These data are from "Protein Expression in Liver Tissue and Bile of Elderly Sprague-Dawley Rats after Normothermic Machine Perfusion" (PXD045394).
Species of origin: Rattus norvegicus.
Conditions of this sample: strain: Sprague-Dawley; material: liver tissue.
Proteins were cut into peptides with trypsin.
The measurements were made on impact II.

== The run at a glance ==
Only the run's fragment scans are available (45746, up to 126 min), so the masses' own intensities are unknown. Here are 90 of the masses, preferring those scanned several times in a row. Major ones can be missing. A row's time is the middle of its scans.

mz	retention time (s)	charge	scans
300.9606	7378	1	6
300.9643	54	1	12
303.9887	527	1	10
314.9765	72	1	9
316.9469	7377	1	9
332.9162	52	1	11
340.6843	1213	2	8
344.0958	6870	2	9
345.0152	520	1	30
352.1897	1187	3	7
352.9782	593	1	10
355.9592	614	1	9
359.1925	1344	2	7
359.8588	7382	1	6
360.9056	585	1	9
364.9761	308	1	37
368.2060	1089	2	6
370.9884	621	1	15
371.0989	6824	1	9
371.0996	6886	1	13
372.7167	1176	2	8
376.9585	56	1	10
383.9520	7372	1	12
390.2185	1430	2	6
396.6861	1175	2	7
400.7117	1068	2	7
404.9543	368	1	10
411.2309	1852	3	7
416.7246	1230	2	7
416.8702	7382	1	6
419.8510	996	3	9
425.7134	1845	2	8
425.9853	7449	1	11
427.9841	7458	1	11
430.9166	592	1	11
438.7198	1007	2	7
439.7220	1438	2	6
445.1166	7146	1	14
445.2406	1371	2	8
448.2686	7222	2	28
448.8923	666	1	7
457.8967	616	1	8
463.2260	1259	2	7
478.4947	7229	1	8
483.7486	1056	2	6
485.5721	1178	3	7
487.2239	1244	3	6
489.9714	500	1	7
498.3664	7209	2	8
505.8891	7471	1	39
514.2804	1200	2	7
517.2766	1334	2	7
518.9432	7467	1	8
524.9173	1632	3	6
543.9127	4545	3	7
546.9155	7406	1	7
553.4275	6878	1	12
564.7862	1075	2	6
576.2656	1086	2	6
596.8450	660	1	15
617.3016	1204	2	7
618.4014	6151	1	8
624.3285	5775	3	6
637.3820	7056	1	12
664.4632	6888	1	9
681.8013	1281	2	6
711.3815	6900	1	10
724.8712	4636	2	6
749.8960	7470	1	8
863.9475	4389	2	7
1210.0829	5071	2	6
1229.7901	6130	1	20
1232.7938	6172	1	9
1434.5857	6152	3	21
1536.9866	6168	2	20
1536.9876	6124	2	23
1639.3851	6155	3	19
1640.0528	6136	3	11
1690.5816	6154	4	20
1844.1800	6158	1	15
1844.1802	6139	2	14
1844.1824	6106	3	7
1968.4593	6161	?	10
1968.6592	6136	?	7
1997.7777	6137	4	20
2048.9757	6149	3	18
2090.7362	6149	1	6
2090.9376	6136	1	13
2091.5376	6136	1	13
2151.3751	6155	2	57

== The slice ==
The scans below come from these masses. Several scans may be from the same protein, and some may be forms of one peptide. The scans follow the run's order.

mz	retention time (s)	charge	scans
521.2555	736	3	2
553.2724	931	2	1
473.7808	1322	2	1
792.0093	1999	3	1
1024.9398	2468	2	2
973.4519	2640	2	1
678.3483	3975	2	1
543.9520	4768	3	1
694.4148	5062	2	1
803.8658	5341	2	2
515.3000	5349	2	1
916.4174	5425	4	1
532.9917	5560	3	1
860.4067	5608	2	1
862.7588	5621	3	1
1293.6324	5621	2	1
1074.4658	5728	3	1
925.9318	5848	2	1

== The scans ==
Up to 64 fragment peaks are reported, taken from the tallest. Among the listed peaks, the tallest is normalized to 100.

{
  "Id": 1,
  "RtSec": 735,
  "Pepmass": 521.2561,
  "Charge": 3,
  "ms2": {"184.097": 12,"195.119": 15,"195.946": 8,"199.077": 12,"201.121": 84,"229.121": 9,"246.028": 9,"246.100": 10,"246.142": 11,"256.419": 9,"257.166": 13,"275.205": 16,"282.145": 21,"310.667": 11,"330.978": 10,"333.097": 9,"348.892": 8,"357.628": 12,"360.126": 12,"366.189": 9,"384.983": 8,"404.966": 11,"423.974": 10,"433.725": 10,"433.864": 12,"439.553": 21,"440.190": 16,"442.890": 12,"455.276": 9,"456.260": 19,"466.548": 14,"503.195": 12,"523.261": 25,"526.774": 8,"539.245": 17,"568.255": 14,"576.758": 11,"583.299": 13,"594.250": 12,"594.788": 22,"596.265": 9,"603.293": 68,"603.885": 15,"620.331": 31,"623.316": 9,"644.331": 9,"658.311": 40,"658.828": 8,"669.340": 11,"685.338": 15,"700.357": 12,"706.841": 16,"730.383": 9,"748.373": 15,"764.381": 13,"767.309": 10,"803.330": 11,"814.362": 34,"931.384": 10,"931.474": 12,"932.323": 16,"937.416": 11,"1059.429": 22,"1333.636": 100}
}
Peak identities: 275.205 -> y2, 620.331 -> y5, 310.667 -> y5++, 748.373 -> y6, 603.293 -> y10++, 1333.636 -> y11, 229.121 -> b2, 685.338 -> b6, 814.362 -> b7, 730.383 -> y6-H2O, 366.189 -> y6-NH3++, 594.788 -> y10-NH3++, 658.311 -> y11-H2O++, 201.121 -> a2, 455.276 -> int. LQGR
Leading candidate: DLQGRDEQSEEKK (90%)

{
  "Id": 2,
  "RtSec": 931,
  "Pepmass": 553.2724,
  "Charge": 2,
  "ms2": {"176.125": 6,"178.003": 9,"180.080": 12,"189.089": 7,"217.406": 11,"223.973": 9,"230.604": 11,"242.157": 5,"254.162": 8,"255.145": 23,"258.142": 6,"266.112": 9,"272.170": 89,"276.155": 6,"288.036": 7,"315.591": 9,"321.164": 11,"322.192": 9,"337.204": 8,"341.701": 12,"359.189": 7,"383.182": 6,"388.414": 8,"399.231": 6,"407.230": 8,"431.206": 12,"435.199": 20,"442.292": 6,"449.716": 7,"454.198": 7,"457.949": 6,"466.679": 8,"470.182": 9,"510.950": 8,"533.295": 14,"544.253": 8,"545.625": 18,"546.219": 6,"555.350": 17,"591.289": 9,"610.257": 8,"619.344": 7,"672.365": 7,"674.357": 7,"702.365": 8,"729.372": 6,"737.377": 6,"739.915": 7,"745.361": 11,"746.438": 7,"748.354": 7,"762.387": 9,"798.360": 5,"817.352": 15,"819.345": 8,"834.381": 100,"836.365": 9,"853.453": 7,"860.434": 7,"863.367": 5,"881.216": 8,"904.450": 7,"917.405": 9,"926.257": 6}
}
Peak identities: 272.170 -> y2, 435.199 -> b3, 591.289 -> b5, 834.381 -> b7, 254.162 -> y2-H2O, 255.145 -> y2-NH3, 817.352 -> b7-NH3
Leading candidate: RYDGVQDPR (90%)

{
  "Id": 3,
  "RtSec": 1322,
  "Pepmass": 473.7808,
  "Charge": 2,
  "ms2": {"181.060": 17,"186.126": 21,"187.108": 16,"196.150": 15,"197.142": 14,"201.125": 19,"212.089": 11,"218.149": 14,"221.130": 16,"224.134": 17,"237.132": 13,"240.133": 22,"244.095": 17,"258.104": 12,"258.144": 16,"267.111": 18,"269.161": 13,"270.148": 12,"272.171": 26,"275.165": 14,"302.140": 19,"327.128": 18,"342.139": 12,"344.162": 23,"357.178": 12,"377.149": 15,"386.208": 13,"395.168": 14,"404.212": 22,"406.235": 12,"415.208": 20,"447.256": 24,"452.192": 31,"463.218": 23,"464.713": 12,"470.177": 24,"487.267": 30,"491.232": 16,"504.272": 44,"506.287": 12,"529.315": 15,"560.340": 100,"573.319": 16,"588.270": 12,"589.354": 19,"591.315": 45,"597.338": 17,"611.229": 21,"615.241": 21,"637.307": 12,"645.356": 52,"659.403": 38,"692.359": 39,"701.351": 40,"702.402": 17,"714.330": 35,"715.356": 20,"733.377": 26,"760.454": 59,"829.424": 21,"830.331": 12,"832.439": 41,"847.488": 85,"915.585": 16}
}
Peak identities: 447.256 -> y4, 224.134 -> y4++, 560.340 -> y5, 659.403 -> y6, 760.454 -> y7, 847.488 -> y8, 187.108 -> b2, 258.144 -> y2-NH3, 270.148 -> b3-H2O
Leading candidate: VSTVLTAQK (85%)

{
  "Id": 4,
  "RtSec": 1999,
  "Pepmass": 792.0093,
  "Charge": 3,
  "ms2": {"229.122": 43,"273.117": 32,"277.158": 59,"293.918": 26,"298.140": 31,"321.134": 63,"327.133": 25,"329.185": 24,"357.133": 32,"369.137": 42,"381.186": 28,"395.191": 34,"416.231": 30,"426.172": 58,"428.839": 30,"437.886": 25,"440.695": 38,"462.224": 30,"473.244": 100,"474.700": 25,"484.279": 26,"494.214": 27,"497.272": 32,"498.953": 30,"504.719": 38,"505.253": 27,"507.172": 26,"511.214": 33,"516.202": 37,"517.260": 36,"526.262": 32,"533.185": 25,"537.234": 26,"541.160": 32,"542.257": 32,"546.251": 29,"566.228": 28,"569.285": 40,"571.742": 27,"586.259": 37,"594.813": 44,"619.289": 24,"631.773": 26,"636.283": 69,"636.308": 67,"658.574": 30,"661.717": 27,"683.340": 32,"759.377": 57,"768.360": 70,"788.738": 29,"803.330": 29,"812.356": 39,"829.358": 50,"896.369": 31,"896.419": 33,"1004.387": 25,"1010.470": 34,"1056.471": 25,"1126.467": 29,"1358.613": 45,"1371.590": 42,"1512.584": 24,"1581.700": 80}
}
Peak identities: 416.231 -> y4, 473.244 -> y5, 636.308 -> y6, 1371.590 -> y14, 619.289 -> y6-NH3
Leading candidate: SAQPSTHYMTGSSSGQMYGPGSR (60%)

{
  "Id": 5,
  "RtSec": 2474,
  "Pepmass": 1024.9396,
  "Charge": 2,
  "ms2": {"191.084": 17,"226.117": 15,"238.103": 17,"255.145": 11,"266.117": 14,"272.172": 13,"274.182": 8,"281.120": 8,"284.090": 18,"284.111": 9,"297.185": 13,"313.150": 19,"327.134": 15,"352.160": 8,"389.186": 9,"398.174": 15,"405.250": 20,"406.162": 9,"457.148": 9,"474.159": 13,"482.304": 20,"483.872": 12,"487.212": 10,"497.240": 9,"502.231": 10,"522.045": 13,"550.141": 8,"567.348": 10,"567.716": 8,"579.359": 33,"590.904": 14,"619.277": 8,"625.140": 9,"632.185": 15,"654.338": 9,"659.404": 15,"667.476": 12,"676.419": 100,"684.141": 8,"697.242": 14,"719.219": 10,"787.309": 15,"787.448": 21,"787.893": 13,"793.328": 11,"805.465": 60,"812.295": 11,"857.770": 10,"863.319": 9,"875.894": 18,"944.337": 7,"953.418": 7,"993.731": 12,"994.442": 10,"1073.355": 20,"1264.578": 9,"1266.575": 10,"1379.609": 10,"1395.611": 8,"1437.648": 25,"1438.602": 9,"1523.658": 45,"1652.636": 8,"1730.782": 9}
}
Peak identities: 272.172 -> y2, 482.304 -> y4, 579.359 -> y5, 676.419 -> y6, 805.465 -> y7, 1264.578 -> y11, 1379.609 -> y12, 1523.658 -> y14, 255.145 -> y2-NH3, 787.448 -> y7-H2O, 1730.782 -> y17-H2O, 284.090 -> b3-NH3, 226.117 -> int. PGA, 313.150 -> int. PGAS, 405.250 -> int. PPPL
Leading candidate: GDQPGASGDNDDDEPPPLPR (90%)

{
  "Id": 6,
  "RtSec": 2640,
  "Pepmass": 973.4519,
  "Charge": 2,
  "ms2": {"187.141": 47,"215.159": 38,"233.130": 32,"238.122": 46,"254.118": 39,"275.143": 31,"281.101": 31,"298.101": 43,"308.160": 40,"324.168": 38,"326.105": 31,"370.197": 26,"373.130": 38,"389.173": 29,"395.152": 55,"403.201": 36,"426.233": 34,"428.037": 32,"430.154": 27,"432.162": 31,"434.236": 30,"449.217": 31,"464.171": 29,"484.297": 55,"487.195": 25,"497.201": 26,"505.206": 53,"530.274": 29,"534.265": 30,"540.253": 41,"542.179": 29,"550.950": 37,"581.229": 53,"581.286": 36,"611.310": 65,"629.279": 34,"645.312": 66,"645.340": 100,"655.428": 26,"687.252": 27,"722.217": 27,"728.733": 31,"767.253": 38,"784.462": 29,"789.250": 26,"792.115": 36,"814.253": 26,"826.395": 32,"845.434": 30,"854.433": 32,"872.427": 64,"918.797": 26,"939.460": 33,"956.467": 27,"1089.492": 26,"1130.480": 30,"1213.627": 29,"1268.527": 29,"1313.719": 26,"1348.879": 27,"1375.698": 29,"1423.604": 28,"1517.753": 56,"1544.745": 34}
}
Peak identities: 434.236 -> y3, 645.340 -> y5, 430.154 -> b4, 530.274 -> y4-H2O, 298.101 -> b3-NH3, 581.229 -> b6-NH3
Leading candidate: NEADPAYGQQVQPNTWK (60%)

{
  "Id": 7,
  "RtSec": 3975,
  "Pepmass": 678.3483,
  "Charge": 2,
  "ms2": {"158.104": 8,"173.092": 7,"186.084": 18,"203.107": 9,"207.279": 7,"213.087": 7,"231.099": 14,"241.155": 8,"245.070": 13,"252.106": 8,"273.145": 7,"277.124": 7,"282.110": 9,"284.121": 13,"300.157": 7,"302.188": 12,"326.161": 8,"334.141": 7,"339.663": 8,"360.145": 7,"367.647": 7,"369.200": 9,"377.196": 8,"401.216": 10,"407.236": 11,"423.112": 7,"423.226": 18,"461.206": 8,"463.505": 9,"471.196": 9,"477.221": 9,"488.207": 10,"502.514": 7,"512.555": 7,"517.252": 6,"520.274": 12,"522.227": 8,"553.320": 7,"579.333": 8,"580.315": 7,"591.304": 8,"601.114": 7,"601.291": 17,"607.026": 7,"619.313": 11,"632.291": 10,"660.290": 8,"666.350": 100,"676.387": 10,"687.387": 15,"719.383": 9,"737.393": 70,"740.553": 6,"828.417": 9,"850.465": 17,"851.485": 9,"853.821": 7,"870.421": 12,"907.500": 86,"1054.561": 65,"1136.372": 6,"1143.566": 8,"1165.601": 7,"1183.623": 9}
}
Peak identities: no assignments
Leading candidate: no peptide assigned

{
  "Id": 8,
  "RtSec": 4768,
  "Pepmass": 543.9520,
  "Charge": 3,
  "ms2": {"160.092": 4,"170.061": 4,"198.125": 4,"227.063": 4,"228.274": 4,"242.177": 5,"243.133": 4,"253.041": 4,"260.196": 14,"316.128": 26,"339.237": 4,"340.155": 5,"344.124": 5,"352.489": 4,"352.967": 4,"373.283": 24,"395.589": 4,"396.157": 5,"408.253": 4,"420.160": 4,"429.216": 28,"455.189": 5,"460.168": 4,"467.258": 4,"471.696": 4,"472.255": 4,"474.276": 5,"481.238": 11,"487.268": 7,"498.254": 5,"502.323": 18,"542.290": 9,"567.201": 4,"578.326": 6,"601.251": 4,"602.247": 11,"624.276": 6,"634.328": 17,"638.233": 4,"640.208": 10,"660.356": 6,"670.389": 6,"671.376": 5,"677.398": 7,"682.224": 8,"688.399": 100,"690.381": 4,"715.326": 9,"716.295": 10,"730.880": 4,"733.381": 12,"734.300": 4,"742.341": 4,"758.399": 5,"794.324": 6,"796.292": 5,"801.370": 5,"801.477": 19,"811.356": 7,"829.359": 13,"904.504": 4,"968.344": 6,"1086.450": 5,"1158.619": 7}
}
Peak identities: 260.196 -> y2, 373.283 -> y3, 502.323 -> y4, 688.399 -> y5, 801.477 -> y6, 1158.619 -> y9, 758.399 -> y13++, 344.124 -> b4, 601.251 -> b6, 716.295 -> b7, 829.359 -> b8, 670.389 -> y5-H2O, 671.376 -> y5-NH3, 455.189 -> b5-NH3, 811.356 -> b8-H2O, 733.381 -> b13-H2O++, 801.370 -> a8, 243.133 -> int. EI, 316.128 -> int. WE, 542.290 -> int. LIWE
Leading candidate: NGDGKEDLIWEILK (99%)

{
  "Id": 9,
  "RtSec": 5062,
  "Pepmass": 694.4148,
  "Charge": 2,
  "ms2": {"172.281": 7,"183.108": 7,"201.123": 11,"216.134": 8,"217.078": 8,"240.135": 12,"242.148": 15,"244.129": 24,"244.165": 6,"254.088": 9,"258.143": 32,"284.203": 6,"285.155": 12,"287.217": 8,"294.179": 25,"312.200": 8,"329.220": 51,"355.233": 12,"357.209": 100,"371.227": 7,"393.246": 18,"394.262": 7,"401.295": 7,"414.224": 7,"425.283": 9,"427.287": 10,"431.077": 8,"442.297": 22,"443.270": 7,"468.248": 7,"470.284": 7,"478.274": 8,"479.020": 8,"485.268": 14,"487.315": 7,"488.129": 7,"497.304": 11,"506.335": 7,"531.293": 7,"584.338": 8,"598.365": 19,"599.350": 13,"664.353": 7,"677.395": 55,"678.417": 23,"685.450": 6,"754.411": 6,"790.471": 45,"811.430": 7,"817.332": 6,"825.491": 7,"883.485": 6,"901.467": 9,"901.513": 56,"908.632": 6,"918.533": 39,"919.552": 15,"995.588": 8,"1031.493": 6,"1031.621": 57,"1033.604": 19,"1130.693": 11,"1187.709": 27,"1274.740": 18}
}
Peak identities: 294.179 -> y2, 393.246 -> y3, 506.335 -> y4, 677.395 -> y6, 790.471 -> y7, 918.533 -> y8, 1031.621 -> y9, 1130.693 -> y10, 1187.709 -> y11, 1274.740 -> y12, 201.123 -> b2, 258.143 -> b3, 357.209 -> b4, 598.365 -> b6, 995.588 -> b10, 901.513 -> y8-NH3, 240.135 -> b3-H2O, 242.148 -> int. LQ, 244.129 -> int. SGV, 285.155 -> int. LGN, 355.233 -> int. LQL
Leading candidate: ISGVLQLGNIVFK (99%)

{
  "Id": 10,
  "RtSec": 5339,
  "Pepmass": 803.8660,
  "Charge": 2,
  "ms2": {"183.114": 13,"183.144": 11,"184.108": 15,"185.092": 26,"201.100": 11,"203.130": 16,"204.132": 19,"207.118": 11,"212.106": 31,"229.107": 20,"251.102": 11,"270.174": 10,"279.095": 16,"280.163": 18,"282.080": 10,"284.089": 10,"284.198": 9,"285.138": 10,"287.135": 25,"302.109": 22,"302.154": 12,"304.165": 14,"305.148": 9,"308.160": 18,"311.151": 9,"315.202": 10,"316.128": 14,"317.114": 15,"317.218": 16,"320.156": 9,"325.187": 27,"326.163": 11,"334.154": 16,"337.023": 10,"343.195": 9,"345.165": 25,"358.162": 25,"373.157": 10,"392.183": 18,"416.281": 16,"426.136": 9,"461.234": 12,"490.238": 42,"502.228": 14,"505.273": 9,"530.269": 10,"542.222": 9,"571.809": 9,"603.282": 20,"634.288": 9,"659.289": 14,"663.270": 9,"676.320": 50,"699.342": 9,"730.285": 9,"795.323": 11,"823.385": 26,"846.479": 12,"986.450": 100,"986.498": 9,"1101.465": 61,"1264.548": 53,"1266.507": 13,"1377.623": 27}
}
Peak identities: 304.165 -> y2, 490.238 -> y3, 676.320 -> y4, 823.385 -> y5, 986.450 -> y6, 1101.465 -> y7, 1264.548 -> y8, 1377.623 -> y9, 343.195 -> b3, 287.135 -> y2-NH3, 659.289 -> y4-NH3, 212.106 -> b2-H2O, 325.187 -> b3-H2O, 603.282 -> b5-H2O, 315.202 -> a3, 251.102 -> int. YD-CO, 279.095 -> int. YD, 316.128 -> int. WE, 334.154 -> int. FW, 392.183 -> int. LYD
Leading candidate: QTLYDYFWWER (99%)

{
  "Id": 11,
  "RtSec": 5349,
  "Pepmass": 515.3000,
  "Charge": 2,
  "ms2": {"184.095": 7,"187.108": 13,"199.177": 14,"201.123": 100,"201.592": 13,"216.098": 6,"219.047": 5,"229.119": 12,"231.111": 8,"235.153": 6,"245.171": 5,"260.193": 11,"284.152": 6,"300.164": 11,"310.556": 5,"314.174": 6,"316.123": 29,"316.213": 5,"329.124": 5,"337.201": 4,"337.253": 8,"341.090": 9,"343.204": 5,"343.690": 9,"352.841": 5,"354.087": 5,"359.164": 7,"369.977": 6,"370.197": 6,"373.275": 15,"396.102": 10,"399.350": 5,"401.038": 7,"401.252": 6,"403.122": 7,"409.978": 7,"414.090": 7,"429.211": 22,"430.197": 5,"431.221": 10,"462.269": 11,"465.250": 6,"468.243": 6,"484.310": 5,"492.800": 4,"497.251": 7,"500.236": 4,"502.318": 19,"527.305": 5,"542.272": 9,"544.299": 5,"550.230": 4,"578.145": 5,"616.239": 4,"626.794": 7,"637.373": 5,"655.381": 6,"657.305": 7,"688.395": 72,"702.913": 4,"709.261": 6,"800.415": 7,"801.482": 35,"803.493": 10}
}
Relative to scan 8, this peptide measures about 600.25 Da lighter. Shared peaks include that scan's y2, y3, y4, y5 and y6.
Peak identities: 260.193 -> y2, 373.275 -> y3, 502.318 -> y4, 688.395 -> y5, 801.482 -> y6, 401.252 -> y6++, 229.119 -> b2, 657.305 -> b5, 484.310 -> y4-H2O, 201.123 -> a2, 316.123 -> int. WE, 429.211 -> int. IWE
Leading candidate: DLIWEILK (98%)

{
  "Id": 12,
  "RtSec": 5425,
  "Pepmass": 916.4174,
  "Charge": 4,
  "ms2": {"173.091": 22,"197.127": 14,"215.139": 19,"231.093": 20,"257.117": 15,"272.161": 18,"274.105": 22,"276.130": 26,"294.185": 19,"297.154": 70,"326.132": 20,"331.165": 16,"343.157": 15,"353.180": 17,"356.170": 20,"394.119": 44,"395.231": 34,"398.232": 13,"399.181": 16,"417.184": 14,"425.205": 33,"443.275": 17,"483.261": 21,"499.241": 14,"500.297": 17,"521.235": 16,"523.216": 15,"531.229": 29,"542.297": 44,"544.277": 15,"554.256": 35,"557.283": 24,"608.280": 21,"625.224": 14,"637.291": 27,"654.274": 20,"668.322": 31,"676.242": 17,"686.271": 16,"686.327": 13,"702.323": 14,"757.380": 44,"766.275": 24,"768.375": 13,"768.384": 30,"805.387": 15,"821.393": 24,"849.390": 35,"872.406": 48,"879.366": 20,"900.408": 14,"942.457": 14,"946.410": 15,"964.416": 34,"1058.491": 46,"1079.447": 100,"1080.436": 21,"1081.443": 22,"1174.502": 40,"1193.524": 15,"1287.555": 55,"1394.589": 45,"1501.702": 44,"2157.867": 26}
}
Peak identities: 294.185 -> y2, 395.231 -> y3, 542.297 -> y4, 757.380 -> y6, 872.406 -> y7, 1058.491 -> y8, 1287.555 -> y10, 1501.702 -> y12, 557.283 -> b5, 686.327 -> b6, 849.390 -> b7, 425.205 -> b7++, 964.416 -> b8, 1079.447 -> b9, 1394.589 -> b12, 521.235 -> y8-NH3++, 668.322 -> b6-H2O, 946.410 -> b8-H2O, 531.229 -> b9-H2O++, 1174.502 -> b10-H2O, 173.091 -> a2, 197.127 -> int. LT-H2O, 215.139 -> int. LT, 297.154 -> int. PAQ, 343.157 -> int. LND, 554.256 -> int. PAQQE
Leading candidate: EALKDEYDDLSDLTPAQQETLNDWDSQFTFK (90%)

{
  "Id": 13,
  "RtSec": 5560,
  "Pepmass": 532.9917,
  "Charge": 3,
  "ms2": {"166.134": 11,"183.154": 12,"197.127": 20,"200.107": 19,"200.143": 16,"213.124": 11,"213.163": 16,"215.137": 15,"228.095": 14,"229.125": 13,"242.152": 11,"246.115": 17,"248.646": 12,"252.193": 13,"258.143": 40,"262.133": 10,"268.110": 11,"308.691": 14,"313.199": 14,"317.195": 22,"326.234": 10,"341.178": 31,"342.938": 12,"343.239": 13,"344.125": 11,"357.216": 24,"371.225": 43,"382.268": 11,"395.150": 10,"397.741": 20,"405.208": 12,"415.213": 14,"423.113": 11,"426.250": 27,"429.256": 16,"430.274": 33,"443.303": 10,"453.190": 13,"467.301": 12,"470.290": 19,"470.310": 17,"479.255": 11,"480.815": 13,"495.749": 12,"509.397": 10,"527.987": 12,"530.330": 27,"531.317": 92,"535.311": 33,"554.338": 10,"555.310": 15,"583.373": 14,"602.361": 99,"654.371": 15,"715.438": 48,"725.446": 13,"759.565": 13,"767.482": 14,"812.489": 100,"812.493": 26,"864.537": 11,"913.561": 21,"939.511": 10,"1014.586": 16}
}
Peak identities: 317.195 -> y3, 430.274 -> y4, 531.317 -> y5, 602.361 -> y6, 715.438 -> y7, 812.493 -> y8, 913.561 -> y9, 1014.586 -> y10, 258.143 -> b3, 371.225 -> b4, 470.290 -> b5, 583.373 -> b6, 229.125 -> y2-NH3, 397.741 -> y8-H2O++
Leading candidate: SGLLVLTTPLATLAAR (99%)

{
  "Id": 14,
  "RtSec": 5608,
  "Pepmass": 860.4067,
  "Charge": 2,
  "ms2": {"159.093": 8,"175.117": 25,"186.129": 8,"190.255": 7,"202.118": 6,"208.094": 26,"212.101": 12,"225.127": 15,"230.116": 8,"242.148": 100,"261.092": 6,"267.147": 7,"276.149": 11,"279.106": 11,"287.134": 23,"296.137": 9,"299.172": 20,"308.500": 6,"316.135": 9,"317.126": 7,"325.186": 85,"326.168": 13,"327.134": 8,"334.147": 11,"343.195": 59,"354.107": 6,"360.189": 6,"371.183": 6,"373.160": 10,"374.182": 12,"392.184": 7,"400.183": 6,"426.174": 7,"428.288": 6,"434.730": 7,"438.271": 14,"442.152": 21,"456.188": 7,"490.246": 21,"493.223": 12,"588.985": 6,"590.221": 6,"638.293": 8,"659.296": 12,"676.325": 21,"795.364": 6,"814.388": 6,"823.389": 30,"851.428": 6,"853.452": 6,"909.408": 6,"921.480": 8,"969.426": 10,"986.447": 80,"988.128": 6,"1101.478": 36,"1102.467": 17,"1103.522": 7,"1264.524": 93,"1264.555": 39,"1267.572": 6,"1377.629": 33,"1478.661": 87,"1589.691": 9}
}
Compared with scan 10, the neutral mass is about 113.08 Da heavier. The peaks in common include scan 10's y3, y4, y5, y6, y7, y8 and y9.
Peak identities: 175.117 -> y1, 490.246 -> y3, 676.325 -> y4, 823.389 -> y5, 986.447 -> y6, 1101.478 -> y7, 1264.555 -> y8, 1377.629 -> y9, 1478.661 -> y10, 242.148 -> b2, 343.195 -> b3, 287.134 -> y2-NH3, 659.296 -> y4-NH3, 969.426 -> y6-NH3, 1589.691 -> y11-NH3, 795.364 -> y11-NH3++, 225.127 -> b2-NH3, 325.186 -> b3-H2O, 326.168 -> b3-NH3, 438.271 -> b4-H2O, 392.184 -> int. LYD, 159.093 -> immonium W
Leading candidate: LQTLYDYFWWER (99%)

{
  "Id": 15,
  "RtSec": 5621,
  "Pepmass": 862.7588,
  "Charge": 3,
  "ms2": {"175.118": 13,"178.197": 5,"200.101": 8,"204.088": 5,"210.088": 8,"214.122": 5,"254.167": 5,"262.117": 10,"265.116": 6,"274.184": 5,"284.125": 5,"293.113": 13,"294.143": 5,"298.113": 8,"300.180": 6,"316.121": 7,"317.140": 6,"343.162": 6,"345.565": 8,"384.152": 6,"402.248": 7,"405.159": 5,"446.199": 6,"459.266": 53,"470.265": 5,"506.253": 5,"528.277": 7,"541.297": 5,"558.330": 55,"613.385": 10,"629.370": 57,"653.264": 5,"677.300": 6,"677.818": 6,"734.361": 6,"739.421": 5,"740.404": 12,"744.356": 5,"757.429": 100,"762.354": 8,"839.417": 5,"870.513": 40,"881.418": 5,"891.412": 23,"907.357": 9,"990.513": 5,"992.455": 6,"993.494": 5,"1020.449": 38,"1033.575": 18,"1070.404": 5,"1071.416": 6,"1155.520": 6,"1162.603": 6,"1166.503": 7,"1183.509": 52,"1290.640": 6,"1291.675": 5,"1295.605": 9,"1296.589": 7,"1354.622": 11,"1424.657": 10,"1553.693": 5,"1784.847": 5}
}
Peak identities: 175.118 -> y1, 402.248 -> y3, 459.266 -> y4, 558.330 -> y5, 629.370 -> y6, 757.429 -> y7, 870.513 -> y8, 1033.575 -> y9, 891.412 -> b8, 1020.449 -> b9, 1183.509 -> b10, 1296.589 -> b11, 1424.657 -> b13, 1553.693 -> b14, 740.404 -> y7-NH3, 744.356 -> b7-H2O, 992.455 -> a9, 1155.520 -> a10, 200.101 -> int. QA, 265.116 -> int. TY, 284.125 -> int. PEG, 293.113 -> int. YE
Leading candidate: LPEGTTYEEYLGAEYLQAVGNIR (99%)

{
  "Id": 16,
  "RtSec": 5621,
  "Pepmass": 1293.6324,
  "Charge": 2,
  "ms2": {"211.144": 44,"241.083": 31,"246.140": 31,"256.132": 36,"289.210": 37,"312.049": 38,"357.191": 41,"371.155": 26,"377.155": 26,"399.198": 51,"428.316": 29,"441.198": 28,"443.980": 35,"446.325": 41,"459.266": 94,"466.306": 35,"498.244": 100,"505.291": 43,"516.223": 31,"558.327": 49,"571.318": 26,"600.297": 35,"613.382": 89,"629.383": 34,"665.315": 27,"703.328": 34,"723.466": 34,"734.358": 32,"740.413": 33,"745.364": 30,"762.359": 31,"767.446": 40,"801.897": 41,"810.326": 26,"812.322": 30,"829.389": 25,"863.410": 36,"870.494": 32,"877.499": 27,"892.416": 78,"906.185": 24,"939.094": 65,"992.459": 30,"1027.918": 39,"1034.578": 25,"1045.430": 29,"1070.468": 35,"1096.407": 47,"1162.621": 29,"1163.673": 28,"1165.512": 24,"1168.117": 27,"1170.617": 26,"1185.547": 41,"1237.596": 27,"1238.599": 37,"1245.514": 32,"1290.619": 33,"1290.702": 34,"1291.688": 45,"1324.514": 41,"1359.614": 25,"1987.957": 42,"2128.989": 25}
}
The same neutral mass as scan 15, in a different charge state and at about the same time. Shared peaks include that scan's y4, y5 and y6.
Peak identities: 459.266 -> y4, 558.327 -> y5, 629.383 -> y6, 1162.621 -> y10, 1290.702 -> y12, 1987.957 -> y17, 211.144 -> b2, 762.359 -> b7, 740.413 -> y7-NH3, 1165.512 -> b10-H2O
Leading candidate: LPEGTTYEEYLGAEYLQAVGNIR (90%)

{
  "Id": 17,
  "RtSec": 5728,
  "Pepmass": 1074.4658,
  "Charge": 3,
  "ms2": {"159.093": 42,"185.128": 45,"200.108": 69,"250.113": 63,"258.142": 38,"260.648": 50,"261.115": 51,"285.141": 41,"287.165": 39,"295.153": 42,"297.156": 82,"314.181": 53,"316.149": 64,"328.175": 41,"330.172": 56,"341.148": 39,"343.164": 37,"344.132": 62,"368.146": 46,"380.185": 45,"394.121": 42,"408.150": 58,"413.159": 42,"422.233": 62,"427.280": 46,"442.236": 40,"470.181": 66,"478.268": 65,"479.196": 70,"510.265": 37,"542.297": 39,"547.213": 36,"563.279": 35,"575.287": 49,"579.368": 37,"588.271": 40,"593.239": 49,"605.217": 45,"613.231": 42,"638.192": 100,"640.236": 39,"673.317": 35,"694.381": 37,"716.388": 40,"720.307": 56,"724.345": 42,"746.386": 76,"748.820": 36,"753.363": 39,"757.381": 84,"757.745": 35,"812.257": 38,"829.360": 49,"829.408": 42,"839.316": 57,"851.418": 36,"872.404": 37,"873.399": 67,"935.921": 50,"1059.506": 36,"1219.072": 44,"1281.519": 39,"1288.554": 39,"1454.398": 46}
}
Compared with scan 12, this peptide measures about 441.26 Da lighter. Recurring here: that scan's y4, y6 and y7. Moved by the same mass: scan 12's b9 to 638.192 (b5 here).
Peak identities: 542.297 -> y4, 757.381 -> y6, 872.404 -> y7, 638.192 -> b5, 159.093 -> immonium W
Leading candidate: DEYDDLSDLTPAQQETLNDWDSQFTFK (60%)

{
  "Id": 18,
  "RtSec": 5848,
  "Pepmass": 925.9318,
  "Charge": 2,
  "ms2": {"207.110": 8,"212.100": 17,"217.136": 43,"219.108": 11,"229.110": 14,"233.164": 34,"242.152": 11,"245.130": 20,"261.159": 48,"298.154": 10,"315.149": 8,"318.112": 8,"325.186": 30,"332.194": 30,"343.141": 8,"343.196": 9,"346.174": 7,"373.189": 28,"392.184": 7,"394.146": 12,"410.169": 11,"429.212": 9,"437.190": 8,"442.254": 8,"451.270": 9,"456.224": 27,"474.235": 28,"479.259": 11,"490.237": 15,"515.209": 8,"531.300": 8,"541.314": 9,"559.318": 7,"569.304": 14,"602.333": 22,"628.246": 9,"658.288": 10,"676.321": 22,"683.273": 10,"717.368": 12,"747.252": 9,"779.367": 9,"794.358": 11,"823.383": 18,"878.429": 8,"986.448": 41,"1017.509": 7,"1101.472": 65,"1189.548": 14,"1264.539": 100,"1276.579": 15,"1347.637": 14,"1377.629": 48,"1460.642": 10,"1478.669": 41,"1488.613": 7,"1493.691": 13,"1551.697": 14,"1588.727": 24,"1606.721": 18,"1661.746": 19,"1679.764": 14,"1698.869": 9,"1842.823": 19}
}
Compared with scan 14, the neutral mass is about 131.05 Da heavier. Recurring here: that scan's y3, y4, y5, y6, y7, y8, y9 and y10. Moved by the same mass: scan 14's b2 to 373.189 (b3 here), b3 to 474.235 (b4 here).
Peak identities: 490.237 -> y3, 676.321 -> y4, 823.383 -> y5, 986.448 -> y6, 1101.472 -> y7, 1264.539 -> y8, 1377.629 -> y9, 1478.669 -> y10, 1606.721 -> y11, 245.130 -> b2, 373.189 -> b3, 474.235 -> b4, 1460.642 -> y10-H2O, 1588.727 -> y11-H2O, 456.224 -> b4-H2O, 569.304 -> b5-H2O, 217.136 -> a2, 325.186 -> int. LQT-H2O, 343.196 -> int. LQT
Leading candidate: MLQTLYDYFWWER (99%)

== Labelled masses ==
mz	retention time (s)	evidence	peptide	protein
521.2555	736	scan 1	DLQGRDEQSEEKK	Myh9
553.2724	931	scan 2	RYDGVQDPR	Pgrmc1
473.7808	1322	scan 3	VSTVLTAQK	Tf
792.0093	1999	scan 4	SAQPSTHYMTGSSSGQMYGPGSR (uncertain)	Lpp, if the peptide is right
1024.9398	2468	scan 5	GDQPGASGDNDDDEPPPLPR	Pgrmc1
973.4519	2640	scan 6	NEADPAYGQQVQPNTWK (uncertain)	Lpp, if the peptide is right
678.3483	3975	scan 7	unknown	-
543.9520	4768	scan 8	NGDGKEDLIWEILK	Tf
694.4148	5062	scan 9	ISGVLQLGNIVFK	Myh9
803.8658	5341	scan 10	QTLYDYFWWER	Cers2
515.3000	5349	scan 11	DLIWEILK	Tf
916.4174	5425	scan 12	EALKDEYDDLSDLTPAQQETLNDWDSQFTFK	Pgrmc1
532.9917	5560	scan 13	SGLLVLTTPLATLAAR	Coasy
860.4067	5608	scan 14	LQTLYDYFWWER	Cers2
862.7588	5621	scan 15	LPEGTTYEEYLGAEYLQAVGNIR	Tf
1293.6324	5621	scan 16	LPEGTTYEEYLGAEYLQAVGNIR	Tf
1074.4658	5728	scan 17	DEYDDLSDLTPAQQETLNDWDSQFTFK (uncertain)	Pgrmc1, if the peptide is right
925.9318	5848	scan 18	MLQTLYDYFWWER	Cers2

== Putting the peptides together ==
- Scans 1 and 9: 2 peptides of Myosin-9 (Myh9, Q62812). These scans cover residues 343-355 and 1573-1585 of its 1961 residues.
- Scans 2, 5 and 12: 3 peptides of Membrane-associated progesterone receptor component 1 (Pgrmc1, P70580). These scans cover residues 48-67, 80-88 and 133-163 of its 195 residues. Scan 17 may belong here too.
- Scans 3, 8, 11, 15 and 16: 4 peptides of Serotransferrin (Tf, P12346). These scans cover residues 274-287, 616-624 and 660-682 of its 698 residues.
- Scans 10, 14 and 18: 3 peptides of Ceramide synthase 2 (Cers2, Q3T1K1). These scans cover residues 1-13 of its 385 residues.